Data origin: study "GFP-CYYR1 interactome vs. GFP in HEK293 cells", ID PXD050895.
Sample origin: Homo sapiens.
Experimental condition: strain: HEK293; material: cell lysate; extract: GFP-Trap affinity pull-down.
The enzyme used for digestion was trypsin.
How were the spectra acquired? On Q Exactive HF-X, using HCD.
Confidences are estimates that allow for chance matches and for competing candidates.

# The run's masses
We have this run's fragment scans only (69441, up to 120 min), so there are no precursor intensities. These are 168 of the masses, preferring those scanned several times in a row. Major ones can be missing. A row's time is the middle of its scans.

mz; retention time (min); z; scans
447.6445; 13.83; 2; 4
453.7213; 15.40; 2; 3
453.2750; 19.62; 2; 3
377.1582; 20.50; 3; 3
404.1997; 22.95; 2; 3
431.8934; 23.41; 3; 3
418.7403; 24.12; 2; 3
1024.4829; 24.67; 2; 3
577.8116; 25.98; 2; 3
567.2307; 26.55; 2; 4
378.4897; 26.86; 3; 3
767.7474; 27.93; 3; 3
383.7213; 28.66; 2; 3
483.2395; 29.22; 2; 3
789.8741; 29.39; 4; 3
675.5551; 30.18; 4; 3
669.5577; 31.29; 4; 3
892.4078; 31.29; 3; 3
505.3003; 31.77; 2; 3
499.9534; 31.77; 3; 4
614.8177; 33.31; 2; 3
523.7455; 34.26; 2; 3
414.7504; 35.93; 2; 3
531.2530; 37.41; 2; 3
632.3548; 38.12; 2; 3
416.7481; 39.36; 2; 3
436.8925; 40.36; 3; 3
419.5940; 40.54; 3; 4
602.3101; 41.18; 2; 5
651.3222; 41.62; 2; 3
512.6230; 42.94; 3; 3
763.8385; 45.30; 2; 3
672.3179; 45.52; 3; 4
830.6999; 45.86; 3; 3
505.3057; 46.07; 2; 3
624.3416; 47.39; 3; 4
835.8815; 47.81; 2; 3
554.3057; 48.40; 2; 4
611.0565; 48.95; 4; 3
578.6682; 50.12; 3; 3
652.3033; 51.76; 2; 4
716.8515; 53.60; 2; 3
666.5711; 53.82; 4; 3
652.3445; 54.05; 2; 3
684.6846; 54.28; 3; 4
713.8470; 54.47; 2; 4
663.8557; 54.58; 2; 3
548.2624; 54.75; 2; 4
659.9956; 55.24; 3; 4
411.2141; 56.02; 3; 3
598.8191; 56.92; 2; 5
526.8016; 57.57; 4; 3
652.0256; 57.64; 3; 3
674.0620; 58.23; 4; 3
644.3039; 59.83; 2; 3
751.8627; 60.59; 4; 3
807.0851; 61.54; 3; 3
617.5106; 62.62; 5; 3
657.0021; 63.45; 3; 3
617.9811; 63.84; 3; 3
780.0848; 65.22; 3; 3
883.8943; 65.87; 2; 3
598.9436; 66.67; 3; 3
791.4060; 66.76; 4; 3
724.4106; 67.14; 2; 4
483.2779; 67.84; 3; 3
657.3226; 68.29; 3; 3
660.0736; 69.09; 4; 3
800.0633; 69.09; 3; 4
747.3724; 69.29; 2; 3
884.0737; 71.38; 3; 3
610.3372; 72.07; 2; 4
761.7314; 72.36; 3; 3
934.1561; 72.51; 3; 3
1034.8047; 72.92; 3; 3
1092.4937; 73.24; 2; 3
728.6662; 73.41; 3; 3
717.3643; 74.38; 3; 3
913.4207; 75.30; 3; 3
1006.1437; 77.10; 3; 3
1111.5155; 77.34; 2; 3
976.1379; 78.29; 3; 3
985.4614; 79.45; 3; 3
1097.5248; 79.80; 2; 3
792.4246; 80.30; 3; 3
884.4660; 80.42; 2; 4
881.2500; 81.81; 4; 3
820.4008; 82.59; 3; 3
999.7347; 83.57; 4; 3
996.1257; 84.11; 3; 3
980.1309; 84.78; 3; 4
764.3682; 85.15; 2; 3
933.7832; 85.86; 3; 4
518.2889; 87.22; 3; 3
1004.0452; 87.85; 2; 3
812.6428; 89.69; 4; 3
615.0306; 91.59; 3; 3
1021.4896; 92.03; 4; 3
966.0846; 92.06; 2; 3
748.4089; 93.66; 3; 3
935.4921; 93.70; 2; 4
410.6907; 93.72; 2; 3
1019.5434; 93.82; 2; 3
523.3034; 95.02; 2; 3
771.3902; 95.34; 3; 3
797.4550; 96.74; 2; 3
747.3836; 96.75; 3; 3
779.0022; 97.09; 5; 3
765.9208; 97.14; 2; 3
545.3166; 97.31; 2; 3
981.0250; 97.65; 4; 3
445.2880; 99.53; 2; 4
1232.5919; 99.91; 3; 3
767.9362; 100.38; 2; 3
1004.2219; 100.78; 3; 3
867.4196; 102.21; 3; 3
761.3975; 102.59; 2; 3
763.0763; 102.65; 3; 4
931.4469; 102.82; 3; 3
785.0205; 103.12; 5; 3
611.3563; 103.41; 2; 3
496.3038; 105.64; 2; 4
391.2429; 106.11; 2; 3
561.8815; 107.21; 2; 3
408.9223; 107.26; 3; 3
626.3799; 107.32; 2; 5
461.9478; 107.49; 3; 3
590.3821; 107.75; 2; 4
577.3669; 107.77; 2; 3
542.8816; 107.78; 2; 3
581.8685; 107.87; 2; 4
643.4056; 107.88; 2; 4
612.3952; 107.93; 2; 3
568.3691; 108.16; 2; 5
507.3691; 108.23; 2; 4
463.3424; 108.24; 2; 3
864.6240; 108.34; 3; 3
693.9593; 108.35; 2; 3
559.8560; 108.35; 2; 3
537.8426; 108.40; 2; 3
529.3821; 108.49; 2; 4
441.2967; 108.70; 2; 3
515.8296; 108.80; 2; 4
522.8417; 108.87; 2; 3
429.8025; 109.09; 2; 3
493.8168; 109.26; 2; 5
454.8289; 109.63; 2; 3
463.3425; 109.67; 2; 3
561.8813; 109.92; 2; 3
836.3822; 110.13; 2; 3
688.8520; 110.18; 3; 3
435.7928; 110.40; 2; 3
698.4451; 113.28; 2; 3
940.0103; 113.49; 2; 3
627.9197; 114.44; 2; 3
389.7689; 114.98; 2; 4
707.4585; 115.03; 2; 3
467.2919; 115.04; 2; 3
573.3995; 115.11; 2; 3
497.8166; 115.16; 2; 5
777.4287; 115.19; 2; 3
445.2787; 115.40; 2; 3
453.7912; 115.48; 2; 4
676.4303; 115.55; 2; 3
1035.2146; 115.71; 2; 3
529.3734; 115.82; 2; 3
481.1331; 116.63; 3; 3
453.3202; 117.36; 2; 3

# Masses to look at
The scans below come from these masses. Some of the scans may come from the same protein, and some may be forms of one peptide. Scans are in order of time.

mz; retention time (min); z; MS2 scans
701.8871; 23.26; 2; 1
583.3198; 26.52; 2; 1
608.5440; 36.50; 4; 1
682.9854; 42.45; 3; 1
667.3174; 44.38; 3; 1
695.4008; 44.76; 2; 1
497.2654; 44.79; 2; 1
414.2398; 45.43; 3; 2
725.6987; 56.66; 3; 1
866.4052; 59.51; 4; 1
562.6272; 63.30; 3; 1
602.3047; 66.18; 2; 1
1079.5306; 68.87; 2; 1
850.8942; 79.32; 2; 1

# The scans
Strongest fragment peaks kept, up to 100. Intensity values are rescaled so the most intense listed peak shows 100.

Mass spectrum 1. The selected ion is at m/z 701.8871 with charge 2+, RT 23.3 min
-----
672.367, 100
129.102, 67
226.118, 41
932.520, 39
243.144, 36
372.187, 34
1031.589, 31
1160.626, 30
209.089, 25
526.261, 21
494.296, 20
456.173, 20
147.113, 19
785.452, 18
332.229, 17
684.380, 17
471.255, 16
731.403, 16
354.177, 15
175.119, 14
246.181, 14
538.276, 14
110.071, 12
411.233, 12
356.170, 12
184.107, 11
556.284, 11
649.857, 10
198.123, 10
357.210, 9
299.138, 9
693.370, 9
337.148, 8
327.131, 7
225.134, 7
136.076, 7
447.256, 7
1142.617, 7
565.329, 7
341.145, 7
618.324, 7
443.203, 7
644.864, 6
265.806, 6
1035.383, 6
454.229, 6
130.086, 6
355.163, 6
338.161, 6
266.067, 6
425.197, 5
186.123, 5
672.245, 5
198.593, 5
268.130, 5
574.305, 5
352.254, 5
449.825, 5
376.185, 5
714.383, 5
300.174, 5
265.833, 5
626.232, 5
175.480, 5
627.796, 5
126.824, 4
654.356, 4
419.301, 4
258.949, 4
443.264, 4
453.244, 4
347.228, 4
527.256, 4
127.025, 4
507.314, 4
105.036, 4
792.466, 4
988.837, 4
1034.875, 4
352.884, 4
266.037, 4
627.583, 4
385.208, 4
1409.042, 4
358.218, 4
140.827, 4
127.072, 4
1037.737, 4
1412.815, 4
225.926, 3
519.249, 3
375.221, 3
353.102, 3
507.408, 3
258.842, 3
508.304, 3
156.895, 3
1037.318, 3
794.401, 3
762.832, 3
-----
Annotation: y1-18 at 129.102; y1-17 at 130.086; y1 at 147.113; int(GK) at 186.123; b2-18 at 225.134; b2-17 at 226.118; b2 at 243.144; y3 at 332.229; int(PQD) at 341.145; b3-18 at 354.177; b3-17 at 355.163; int(KEV) at 357.210; b3 at 372.187; int(EVF) at 376.185; y4 at 447.256; b4-18 at 453.244; b4-17 at 454.229; b4 at 471.255; int(PQDGK) at 526.261; b5 at 618.324; y11^2 at 644.864; y6-18 at 654.356; y6 at 672.367; precursor-17^2 at 693.370; b6-17 at 714.383; b6 at 731.403; y7 at 785.452; y8 at 932.520; y9 at 1031.589; y10-18 at 1142.617; y10 at 1160.626
Top hit: NKEVFIPQDGKK
Estimated confidence: confident, 99%
Protein: Cysteine--tRNA ligase, cytoplasmic (CARS1, P49589)

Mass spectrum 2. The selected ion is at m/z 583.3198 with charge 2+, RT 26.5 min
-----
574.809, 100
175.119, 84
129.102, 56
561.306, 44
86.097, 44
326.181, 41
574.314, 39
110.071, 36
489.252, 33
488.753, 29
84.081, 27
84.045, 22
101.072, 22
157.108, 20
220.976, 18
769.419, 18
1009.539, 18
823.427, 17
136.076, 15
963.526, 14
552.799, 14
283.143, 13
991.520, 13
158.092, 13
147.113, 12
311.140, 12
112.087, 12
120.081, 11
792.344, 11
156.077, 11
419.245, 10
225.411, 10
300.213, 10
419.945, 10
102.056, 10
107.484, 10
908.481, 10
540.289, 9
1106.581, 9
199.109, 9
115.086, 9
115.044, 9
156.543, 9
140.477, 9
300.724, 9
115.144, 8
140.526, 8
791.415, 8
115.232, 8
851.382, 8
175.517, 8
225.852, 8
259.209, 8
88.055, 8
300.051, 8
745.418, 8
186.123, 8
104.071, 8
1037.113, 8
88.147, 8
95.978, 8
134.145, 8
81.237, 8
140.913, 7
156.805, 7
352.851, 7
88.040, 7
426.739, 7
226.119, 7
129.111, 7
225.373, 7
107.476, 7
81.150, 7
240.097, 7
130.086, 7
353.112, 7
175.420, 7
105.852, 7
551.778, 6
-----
Annotation: imm(L/I) at 86.097; imm(R-17) at 112.087; a1 at 129.111; imm(Y) at 136.076; y1-18 at 157.108; y1-17 at 158.092; y1 at 175.119; y3-17 at 326.181; precursor-18^2 at 574.314; precursor-17^2 at 574.809; y7 at 745.418; b7 at 823.427; y8 at 908.481; a9 at 963.526; b9 at 991.520; y9 at 1009.539
Top hit: RTYSLTTPAR
Estimated confidence: confident, 99%
Protein: Insulin receptor substrate 2 (IRS2, Q9Y4H2)

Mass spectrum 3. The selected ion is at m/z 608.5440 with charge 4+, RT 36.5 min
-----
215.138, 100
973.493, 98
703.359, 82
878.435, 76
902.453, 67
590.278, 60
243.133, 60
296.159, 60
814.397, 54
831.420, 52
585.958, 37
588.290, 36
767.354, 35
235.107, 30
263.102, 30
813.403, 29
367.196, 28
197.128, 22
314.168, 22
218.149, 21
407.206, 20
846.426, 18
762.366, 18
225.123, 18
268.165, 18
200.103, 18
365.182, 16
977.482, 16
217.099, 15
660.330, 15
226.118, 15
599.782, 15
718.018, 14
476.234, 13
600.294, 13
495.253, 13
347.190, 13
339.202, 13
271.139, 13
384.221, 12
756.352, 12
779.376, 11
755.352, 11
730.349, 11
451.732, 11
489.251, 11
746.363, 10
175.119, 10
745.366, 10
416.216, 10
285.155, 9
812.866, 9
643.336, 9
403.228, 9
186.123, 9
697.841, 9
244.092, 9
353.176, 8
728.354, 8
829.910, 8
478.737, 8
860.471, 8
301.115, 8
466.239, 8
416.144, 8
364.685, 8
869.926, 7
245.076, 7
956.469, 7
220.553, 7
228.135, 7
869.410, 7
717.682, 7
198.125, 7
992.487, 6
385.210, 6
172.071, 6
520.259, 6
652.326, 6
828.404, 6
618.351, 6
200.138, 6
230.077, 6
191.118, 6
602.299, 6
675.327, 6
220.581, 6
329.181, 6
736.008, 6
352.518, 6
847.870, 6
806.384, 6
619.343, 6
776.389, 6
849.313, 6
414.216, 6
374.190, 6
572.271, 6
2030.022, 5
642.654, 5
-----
Annotation: y2-18 at 200.138; y2 at 218.149; a2 at 235.107; b2 at 263.102; y3-17 at 329.181; y4 at 403.228; y16^3 at 585.958; y6 at 618.351; y18^3 at 642.654; b21^3 at 762.366; y14^2 at 779.376; y15^2 at 829.910; y8 at 860.471; y16-17^2 at 869.926; y16^2 at 878.435
Top hit: FDENGLPTHDMEGKELSKGQAK
Estimated confidence: fairly confident, 90%
Protein: Cysteine--tRNA ligase, cytoplasmic (CARS1, P49589)
Likely interfering peptide: ELAAQLNEEAK, 2+, precursor 608.31. Ions: b2 at 243.133; b3 at 314.168; y3 at 347.190; y4 at 476.234; y5 at 590.278; y6 at 703.359; y7 at 831.420; y8 at 902.453; y9 at 973.493

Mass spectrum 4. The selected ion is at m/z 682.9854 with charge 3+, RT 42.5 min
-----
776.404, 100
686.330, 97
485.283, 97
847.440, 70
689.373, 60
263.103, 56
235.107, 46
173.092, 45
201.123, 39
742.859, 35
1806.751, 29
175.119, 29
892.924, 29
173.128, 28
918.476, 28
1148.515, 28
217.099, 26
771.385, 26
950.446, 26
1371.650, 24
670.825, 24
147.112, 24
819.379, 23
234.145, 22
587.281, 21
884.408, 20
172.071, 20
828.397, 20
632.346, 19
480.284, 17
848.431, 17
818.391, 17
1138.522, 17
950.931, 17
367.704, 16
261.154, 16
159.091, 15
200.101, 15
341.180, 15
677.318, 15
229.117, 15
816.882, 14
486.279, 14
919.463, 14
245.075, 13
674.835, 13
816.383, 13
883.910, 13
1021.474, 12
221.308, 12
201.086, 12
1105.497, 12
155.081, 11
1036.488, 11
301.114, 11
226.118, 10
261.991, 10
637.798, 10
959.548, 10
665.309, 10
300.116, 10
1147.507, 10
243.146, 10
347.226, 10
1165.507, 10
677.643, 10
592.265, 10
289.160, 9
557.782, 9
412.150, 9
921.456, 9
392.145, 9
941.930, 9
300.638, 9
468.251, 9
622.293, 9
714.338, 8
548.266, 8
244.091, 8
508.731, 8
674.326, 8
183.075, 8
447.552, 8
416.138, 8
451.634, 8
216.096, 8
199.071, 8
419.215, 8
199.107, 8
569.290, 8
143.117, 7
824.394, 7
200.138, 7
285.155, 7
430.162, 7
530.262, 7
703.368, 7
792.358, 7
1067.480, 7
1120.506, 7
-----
Compared with scan 3, the neutral mass is about 384.21 Da lighter. Recurring here: that scan's b2. Moved by the same mass, divided by the ion's charge: scan 3's y6 to 234.145 (y2 here), y14^2 to 587.281 (y10^2 here), y15^2 to 637.798 (y11^2 here), y16^2 to 686.330 (y12^2 here).
Annotation: y1 at 147.112; y2 at 234.145; a2 at 235.107; b2 at 263.103; int(NGL) at 285.155; int(ENG) at 301.114; y3 at 347.226; b3 at 392.145; int(DENG) at 416.138; y10^2 at 587.281; y11^2 at 637.798; precursor-17^3 at 677.318; y12^2 at 686.330; y14^2 at 771.385; y15^2 at 828.397; y16-18^2 at 883.910; y16-17^2 at 884.408; y16^2 at 892.924; y8 at 921.456; b17-18^2 at 941.930; y17^2 at 950.446; b17^2 at 950.931; y9 at 1036.488; y12 at 1371.650
Top hit: FDENGLPTHDMEGKELSK
Estimated confidence: confident, 99%
Protein: Cysteine--tRNA ligase, cytoplasmic (CARS1, P49589)

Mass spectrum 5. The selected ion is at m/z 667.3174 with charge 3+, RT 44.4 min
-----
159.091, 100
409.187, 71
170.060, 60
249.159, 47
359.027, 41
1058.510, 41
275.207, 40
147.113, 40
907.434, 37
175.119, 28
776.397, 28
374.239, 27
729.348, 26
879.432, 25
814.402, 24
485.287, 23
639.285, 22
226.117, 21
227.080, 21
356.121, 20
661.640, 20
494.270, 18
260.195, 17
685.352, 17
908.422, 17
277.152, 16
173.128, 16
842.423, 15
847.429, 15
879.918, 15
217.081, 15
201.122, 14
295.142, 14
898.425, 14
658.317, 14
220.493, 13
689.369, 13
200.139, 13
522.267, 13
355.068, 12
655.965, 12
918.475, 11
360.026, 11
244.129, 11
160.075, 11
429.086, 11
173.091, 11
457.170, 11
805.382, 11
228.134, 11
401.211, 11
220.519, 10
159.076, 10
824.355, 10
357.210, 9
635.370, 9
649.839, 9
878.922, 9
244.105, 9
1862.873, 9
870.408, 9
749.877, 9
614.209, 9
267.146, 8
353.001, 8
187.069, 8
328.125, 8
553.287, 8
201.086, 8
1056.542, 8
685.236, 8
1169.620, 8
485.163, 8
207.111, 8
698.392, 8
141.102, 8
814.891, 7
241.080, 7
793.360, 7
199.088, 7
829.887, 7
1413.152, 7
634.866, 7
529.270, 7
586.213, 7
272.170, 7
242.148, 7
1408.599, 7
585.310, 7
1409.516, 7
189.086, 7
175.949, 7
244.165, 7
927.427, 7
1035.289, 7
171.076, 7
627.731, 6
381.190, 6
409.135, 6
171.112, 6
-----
Annotation: y1 at 147.113; imm(W) at 159.091; b2 at 244.105; y2 at 275.207; y4^2 at 277.152; y4 at 553.287; y9^2 at 585.310; y10^2 at 649.839; precursor-17^3 at 661.640; y11^2 at 685.352; y12^2 at 749.877; y13-18^2 at 805.382; y6 at 814.402; y14-17^2 at 870.408; y14^2 at 878.922; y15-18^2 at 898.425; y15^2 at 907.434; b15^2 at 927.427; y8 at 1056.542; y9 at 1169.620
Top hit: WGEEEAELNKNFYDKK
Estimated confidence: confident, 99%
Protein: Cysteine--tRNA ligase, cytoplasmic (CARS1, P49589)

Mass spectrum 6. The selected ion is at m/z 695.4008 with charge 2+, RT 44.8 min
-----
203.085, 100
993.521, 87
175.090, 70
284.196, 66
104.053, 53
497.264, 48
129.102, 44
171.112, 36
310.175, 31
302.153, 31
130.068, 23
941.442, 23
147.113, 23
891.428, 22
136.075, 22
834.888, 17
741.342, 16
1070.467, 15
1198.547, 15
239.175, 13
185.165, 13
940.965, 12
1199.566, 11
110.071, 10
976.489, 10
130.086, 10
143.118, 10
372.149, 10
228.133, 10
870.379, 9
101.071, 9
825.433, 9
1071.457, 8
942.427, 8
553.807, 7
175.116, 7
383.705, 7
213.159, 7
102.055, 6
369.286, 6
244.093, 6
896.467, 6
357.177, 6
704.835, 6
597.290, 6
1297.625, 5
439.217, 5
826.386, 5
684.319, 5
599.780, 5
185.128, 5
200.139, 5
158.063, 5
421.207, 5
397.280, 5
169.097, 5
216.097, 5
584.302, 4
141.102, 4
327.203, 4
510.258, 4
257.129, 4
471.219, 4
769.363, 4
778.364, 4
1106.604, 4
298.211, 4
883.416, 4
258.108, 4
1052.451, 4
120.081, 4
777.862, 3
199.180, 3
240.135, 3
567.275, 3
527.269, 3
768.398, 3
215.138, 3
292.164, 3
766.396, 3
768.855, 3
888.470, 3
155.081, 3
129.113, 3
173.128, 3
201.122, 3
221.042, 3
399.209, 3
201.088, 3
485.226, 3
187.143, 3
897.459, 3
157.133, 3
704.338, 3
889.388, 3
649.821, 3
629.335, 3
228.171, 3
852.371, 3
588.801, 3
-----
Annotation: imm(Q) at 101.071; imm(H) at 110.071; imm(R) at 129.113; a2 at 143.118; b2 at 171.112; y1 at 175.116; b3 at 284.196; int(ALL) at 298.211; a4 at 369.286; b4 at 397.280; y3 at 399.209; y10^2 at 497.264; y4 at 527.269; y11^2 at 553.807; y8 at 825.433; y9 at 896.467; y10-17 at 976.489; y10 at 993.521; y11 at 1106.604
Top hit: VALLPAGGALQHSR
Estimated confidence: confident, 99%
Protein: Insulin receptor substrate 2 (IRS2, Q9Y4H2)
Likely interfering peptide: MAVLNEQVKEAEGSSAEYK, 3+, precursor 695.00. Ions: y1 at 147.113; b2 at 203.085; b3 at 302.153; y2 at 310.175; y3 at 439.217; y4 at 510.258; y5 at 597.290; y6 at 684.319; y7 at 741.342; y8 at 870.379; y10 at 1070.467; y12 at 1297.625

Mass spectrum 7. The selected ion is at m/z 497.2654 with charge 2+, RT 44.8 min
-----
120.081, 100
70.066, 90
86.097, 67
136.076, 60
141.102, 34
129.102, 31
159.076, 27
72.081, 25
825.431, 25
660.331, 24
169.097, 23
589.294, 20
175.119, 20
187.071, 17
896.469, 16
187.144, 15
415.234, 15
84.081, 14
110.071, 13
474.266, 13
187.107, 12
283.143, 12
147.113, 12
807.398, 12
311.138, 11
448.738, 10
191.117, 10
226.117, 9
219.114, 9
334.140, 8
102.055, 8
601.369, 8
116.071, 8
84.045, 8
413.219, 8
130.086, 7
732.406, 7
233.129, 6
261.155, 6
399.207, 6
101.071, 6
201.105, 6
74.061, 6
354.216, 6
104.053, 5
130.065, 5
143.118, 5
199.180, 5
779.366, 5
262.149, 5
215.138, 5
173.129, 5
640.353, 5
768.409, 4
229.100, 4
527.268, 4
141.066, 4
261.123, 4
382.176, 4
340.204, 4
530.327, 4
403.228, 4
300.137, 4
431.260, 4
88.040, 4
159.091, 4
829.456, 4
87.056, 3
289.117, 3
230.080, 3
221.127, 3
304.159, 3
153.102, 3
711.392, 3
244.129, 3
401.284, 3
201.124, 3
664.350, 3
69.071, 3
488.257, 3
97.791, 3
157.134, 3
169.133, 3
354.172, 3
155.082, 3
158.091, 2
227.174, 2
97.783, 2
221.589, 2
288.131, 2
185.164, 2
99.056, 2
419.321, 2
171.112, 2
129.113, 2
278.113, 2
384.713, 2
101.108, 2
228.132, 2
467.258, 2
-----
Against scan 6, this peptide measures about 396.27 Da lighter. The peaks in common include scan 6's y1, y3, y4, y8 and y9.
Annotation: imm(P) at 70.066; imm(Q-17) at 84.045; imm(L/I) at 86.097; imm(Q) at 101.071; imm(H) at 110.071; imm(R) at 129.113; a2 at 141.102; y1-17 at 158.091; b2 at 169.097; y1 at 175.119; b3 at 226.117; y2 at 262.149; b4 at 283.143; b5 at 354.172; y7^2 at 384.713; y3 at 399.207; y8^2 at 413.219; y9^2 at 448.738; b6 at 467.258; precursor-18^2 at 488.257; y4 at 527.268; y5 at 640.353; y6 at 711.392; y7 at 768.409; y8 at 825.431; y9 at 896.469
Top hit: PAGGALQHSR
Estimated confidence: confident, 99%
Protein: Insulin receptor substrate 2 (IRS2, Q9Y4H2)

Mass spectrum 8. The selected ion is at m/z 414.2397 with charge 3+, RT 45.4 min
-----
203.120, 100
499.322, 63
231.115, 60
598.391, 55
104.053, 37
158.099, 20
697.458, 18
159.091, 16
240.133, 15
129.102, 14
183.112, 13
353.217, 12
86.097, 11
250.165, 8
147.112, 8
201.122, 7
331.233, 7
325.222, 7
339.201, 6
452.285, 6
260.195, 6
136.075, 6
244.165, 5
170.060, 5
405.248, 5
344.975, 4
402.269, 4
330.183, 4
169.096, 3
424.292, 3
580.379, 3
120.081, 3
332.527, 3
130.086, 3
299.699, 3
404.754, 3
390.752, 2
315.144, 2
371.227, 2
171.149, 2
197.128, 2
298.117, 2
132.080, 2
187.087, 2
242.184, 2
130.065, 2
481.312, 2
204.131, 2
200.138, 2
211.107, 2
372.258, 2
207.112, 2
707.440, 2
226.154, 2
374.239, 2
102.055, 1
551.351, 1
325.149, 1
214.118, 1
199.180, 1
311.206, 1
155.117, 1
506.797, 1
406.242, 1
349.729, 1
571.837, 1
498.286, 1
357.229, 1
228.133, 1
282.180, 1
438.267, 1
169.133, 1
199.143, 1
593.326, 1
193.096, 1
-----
Annotation: imm(L/I) at 86.097; a1 at 102.055; y1-18 at 129.102; y1-17 at 130.086; y1 at 147.112; imm(W) at 159.091; a2 at 201.122; b2-18 at 211.107; y2-18 at 226.154; y2 at 244.165; y6^2 at 349.729; y3 at 372.258; y7-17^2 at 405.248; y8-17^2 at 498.286; y8^2 at 506.797
Top hit: EVWQVNLKPK
Estimated confidence: fairly confident, 90%
Protein: Insulin receptor substrate 2 (IRS2, Q9Y4H2)
Likely interfering peptide: MVVPAALK, 2+, precursor 414.75. Ions: b2 at 231.115; y2 at 260.195; b3 at 330.183; y3 at 331.233; y4 at 402.269; y5 at 499.322; y6 at 598.391; y7 at 697.458

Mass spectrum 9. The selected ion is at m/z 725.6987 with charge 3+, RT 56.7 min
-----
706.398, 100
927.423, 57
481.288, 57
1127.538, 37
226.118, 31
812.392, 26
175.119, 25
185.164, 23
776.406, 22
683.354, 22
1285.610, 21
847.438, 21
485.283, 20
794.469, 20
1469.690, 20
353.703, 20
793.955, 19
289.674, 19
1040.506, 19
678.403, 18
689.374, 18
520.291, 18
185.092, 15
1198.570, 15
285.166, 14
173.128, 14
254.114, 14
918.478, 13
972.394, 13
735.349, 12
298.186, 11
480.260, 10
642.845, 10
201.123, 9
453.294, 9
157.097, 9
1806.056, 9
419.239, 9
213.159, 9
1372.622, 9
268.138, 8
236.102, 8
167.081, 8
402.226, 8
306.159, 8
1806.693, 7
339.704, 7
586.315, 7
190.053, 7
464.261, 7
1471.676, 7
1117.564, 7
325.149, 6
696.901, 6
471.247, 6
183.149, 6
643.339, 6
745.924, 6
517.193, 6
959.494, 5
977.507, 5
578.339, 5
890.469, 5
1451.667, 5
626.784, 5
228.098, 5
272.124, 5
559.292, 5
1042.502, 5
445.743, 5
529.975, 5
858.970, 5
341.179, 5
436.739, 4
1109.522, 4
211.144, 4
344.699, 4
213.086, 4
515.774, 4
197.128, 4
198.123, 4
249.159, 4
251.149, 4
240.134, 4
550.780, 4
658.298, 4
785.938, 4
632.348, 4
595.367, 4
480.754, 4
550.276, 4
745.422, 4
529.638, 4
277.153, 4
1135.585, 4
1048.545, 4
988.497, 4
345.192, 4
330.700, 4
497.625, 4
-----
Annotation: int(PS-28) at 157.097; int(PS-18) at 167.081; int(SL-28) at 173.128; y1 at 175.119; int(PS) at 185.092; int(PV) at 197.128; int(PQ-28) at 198.123; int(SL) at 201.123; int(PQ) at 226.118; int(PSS-18) at 254.114; b2-17 at 268.138; int(PSS) at 272.124; b2 at 285.166; b5^2 at 289.674; y2 at 306.159; b6-18^2 at 344.699; b6-17^2 at 345.192; b6^2 at 353.703; b7^2 at 402.226; y3 at 419.239; b8-18^2 at 436.739; b8^2 at 445.743; a4 at 453.294; b4-17 at 464.261; b9-18^2 at 480.260; b4 at 481.288; b10-18^2 at 515.774; y4 at 520.291; b11-18^2 at 559.292; b5 at 578.339; a6 at 678.403; y5 at 683.354; b6-17 at 689.374; b6 at 706.398; y13^2 at 735.349; y6 at 812.392; y7 at 927.423; b9-18 at 959.494; b9 at 977.507; y8 at 1040.506; b10 at 1048.545; y9-18 at 1109.522; b11-18 at 1117.564; y9 at 1127.538; b11 at 1135.585; y10 at 1198.570; y11 at 1285.610; y13-18 at 1451.667; y13 at 1469.690
Top hit: QRPVPQPSSASLDEYTLMR
Estimated confidence: confident, 98%
Protein: Insulin receptor substrate 2 (IRS2, Q9Y4H2)

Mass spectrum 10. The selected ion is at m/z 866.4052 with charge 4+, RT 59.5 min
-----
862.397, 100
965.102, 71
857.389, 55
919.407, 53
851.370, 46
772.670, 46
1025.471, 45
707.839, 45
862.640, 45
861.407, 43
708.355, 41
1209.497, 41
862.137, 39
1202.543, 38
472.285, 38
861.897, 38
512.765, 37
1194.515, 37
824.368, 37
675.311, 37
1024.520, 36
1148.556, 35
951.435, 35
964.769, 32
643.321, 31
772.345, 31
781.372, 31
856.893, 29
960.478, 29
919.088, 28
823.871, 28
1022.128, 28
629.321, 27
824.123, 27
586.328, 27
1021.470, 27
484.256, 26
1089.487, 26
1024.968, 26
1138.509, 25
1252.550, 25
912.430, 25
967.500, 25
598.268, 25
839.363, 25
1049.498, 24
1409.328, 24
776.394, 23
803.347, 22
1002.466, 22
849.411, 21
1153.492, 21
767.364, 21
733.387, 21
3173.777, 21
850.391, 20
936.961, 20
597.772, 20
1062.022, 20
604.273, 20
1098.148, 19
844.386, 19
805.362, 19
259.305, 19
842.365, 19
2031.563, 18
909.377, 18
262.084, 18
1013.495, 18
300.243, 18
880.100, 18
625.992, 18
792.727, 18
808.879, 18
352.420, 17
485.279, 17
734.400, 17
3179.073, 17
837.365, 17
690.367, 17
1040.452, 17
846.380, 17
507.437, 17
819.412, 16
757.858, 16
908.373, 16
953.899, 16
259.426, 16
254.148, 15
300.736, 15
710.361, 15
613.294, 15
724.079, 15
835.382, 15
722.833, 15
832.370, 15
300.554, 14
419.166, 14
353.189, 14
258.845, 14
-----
Annotation: b3-18 at 254.148; int(GCT) at 262.084; y4 at 472.285; y8^2 at 484.256; y9^2 at 512.765; y5 at 586.328; b12^2 at 643.321; b7-18 at 690.367; b13^2 at 707.839; b7 at 708.355; y6 at 733.387; y15^2 at 757.858; y22^3 at 772.345; b14^2 at 781.372; y23^3 at 805.362; y31^4 at 823.871; y31^4 M+1 at 824.123; y31^4 M+2 at 824.368; y17-17^2 at 856.893; y17-17^2 M+1 at 857.389; precursor-18^4 at 861.897; precursor-17^4 at 862.137; y26^3 at 919.088; y19^2 at 951.435; y27^3 at 964.769; y27^3 M+1 at 965.102; y8 at 967.500; y28^3 at 1002.466; y29^3 at 1021.470; y9 at 1024.520; y20^2 at 1024.968; y20^2 M+1 at 1025.471; b10 at 1049.498; y21^2 at 1089.487; y31^3 at 1098.148; b11 at 1148.556
Top hit: GLTEGLHGFHVHEFGDNTAGCTSAGPHFNPLSR
Estimated confidence: fairly confident, 90%
Protein: Superoxide dismutase [Cu-Zn] (SOD1, P00441)

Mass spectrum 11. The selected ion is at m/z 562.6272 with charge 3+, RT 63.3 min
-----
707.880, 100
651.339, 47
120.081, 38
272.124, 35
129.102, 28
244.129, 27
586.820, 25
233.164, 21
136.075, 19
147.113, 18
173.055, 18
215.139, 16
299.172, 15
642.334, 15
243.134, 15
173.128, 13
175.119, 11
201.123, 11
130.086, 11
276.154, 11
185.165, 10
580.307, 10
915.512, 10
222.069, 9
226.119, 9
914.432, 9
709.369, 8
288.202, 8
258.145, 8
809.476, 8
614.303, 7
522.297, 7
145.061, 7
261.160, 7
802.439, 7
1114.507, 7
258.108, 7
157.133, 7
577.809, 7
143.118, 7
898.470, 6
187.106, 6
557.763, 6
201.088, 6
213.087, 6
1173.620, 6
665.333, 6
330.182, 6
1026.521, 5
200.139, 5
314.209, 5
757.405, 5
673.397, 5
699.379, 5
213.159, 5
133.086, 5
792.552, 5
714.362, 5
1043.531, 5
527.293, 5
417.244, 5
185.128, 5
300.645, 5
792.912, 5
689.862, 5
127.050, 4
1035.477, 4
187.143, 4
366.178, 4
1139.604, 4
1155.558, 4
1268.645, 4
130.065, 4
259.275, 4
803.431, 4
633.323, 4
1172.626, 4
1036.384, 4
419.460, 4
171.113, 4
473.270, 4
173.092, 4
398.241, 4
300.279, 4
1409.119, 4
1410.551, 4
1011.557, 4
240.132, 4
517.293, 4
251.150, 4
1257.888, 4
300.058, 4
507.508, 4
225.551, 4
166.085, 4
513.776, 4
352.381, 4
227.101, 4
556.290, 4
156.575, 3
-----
Annotation: y1-18 at 129.102; y1-17 at 130.086; a2 at 145.061; y1 at 147.113; b2 at 173.055; int(VL-28) at 185.165; int(VL) at 213.159; int(LE-28) at 215.139; int(LE) at 243.134; a3 at 244.129; int(EQ) at 258.108; y2-18 at 258.145; b3 at 272.124; y2 at 276.154; y8-17^2 at 513.776; y4 at 517.293; y8^2 at 522.297; int(QIER) at 527.293; y9-18^2 at 577.809; y9^2 at 586.820; b11-17^2 at 633.323; y10-18^2 at 642.334; y10^2 at 651.339; y5 at 673.397; y11^2 at 707.880; y12^2 at 757.405; y6 at 802.439; y9 at 1172.626; y9 M+1 at 1173.620
Top hit: DGVLEEQIERLQEK
Estimated confidence: confident, 99%
Protein: Nuclear cap-binding protein subunit 1 (NCBP1, Q09161)

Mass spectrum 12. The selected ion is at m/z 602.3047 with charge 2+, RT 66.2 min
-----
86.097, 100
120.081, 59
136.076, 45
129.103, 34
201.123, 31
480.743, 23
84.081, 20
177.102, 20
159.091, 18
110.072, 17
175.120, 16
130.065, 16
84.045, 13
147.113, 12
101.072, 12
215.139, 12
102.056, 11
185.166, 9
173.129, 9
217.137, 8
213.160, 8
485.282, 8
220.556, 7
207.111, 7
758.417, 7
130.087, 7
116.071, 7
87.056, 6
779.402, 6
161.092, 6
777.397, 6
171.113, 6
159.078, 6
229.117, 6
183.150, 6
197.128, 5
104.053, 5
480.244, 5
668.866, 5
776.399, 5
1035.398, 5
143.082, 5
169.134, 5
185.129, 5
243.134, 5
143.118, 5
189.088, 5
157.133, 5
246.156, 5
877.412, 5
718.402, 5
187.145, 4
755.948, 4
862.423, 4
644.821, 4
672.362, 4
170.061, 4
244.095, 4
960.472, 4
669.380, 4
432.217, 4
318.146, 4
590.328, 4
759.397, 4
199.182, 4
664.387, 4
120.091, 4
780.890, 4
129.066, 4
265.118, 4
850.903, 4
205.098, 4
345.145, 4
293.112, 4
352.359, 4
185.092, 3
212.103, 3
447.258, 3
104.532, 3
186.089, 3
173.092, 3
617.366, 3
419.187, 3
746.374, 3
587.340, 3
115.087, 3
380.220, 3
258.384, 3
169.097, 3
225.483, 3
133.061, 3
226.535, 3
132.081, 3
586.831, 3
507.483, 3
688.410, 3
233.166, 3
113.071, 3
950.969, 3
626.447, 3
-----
Annotation: -
Top hit: not identified

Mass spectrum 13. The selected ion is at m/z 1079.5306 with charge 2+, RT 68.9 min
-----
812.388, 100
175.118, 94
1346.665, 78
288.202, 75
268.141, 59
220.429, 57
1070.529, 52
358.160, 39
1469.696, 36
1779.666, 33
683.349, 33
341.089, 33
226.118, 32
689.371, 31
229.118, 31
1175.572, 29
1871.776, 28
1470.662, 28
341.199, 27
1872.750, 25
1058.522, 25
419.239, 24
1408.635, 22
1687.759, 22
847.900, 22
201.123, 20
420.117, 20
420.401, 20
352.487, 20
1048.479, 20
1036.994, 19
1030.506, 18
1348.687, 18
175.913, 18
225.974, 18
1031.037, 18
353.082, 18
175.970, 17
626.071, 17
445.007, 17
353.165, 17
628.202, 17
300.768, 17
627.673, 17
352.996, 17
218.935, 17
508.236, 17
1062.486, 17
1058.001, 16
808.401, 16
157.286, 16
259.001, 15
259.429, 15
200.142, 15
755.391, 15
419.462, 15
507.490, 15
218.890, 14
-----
Against scan 9, the neutral mass is about 17.03 Da lighter. Recurring here: that scan's y1, y3, y5, y6 and y13. Shifted by that mass: that scan's b2 to 268.141, b6 to 689.371.
Annotation: y1 at 175.118; b2 at 268.141; int(LDE) at 358.160; y3 at 419.239; y5 at 683.349; b6 at 689.371; y6 at 812.388; y15^2 at 847.900; precursor-18^2 at 1070.529; b13 at 1346.665; y13 at 1469.696
Top hit: [Gln->pyro-Glu]-QRPVPQPSSASLDEYTLMR
Estimated confidence: fairly confident, 90%
Protein: Insulin receptor substrate 2 (IRS2, Q9Y4H2)

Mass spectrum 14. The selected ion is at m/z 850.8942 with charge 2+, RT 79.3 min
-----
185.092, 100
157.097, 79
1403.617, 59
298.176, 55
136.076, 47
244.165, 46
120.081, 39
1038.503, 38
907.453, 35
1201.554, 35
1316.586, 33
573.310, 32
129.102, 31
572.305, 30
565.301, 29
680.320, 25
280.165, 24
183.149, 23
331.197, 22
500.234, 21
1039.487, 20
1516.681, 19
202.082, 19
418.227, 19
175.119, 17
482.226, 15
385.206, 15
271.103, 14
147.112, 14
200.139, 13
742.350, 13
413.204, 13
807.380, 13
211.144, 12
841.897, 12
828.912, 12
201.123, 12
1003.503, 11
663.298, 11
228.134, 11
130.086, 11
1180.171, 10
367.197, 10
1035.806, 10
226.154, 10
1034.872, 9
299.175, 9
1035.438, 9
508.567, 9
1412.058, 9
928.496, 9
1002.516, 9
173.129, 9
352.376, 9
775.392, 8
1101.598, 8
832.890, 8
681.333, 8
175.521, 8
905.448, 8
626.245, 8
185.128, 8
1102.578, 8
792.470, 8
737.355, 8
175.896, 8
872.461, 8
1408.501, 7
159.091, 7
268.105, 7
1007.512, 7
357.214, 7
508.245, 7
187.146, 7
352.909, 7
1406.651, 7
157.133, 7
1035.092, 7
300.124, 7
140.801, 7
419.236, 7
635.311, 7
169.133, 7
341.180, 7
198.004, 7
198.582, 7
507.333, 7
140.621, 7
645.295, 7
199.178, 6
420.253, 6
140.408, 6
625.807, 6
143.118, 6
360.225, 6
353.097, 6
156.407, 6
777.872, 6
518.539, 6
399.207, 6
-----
Annotation: imm(F) at 120.081; y1-18 at 129.102; y1-17 at 130.086; imm(Y) at 136.076; y1 at 147.112; a2 at 157.097; int(LS-28) at 173.129; int(PL-28) at 183.149; b2 at 185.092; int(NL-28) at 200.139; int(LS) at 201.123; int(PL) at 211.144; y2-18 at 226.154; int(NL) at 228.134; y2 at 244.165; b3-18 at 280.165; b3 at 298.176; y3 at 331.197; a4 at 357.214; b4-18 at 367.197; b4 at 385.206; int(PLSD) at 413.204; y4 at 418.227; b5-18 at 482.226; b5 at 500.234; y5 at 565.301; b6-18 at 645.295; b6 at 663.298; y6 at 680.320; y7-18 at 775.392; y14^2 at 807.380; precursor-18^2 at 841.897; y8 at 907.453; y9 at 1038.503; y10 at 1201.554; y11 at 1316.586; y12 at 1403.617; y13 at 1516.681
Top hit: SPLSDYMNLDFSSPK
Estimated confidence: confident, 99%
Protein: Insulin receptor substrate 2 (IRS2, Q9Y4H2)

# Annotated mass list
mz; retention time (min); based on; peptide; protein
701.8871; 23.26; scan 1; NKEVFIPQDGKK; CARS1
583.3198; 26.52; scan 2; RTYSLTTPAR; IRS2
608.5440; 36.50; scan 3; FDENGLPTHDMEGKELSKGQAK; CARS1
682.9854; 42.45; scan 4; FDENGLPTHDMEGKELSK; CARS1
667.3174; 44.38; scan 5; WGEEEAELNKNFYDKK; CARS1
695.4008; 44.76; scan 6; VALLPAGGALQHSR; IRS2
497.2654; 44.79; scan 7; PAGGALQHSR; IRS2
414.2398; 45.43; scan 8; EVWQVNLKPK; IRS2
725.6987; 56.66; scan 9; QRPVPQPSSASLDEYTLMR; IRS2
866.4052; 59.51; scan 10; GLTEGLHGFHVHEFGDNTAGCTSAGPHFNPLSR; SOD1
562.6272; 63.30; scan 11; DGVLEEQIERLQEK; NCBP1
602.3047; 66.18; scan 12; unlabelled; -
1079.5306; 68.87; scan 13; [Gln->pyro-Glu]-QRPVPQPSSASLDEYTLMR; IRS2
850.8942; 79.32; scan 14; SPLSDYMNLDFSSPK; IRS2

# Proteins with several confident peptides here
- Scans 1, 3, 4 and 5: 4 peptides of Cysteine--tRNA ligase, cytoplasmic (CARS1, P49589). These scans cover residues 38-49, 483-498 and 701-722 of its 748 residues.
- Scans 2, 6, 7, 8, 9, 13 and 14: 6 peptides of Insulin receptor substrate 2 (IRS2, Q9Y4H2). These scans cover residues 196-205, 416-429, 574-602 and 973-987 of its 1338 residues.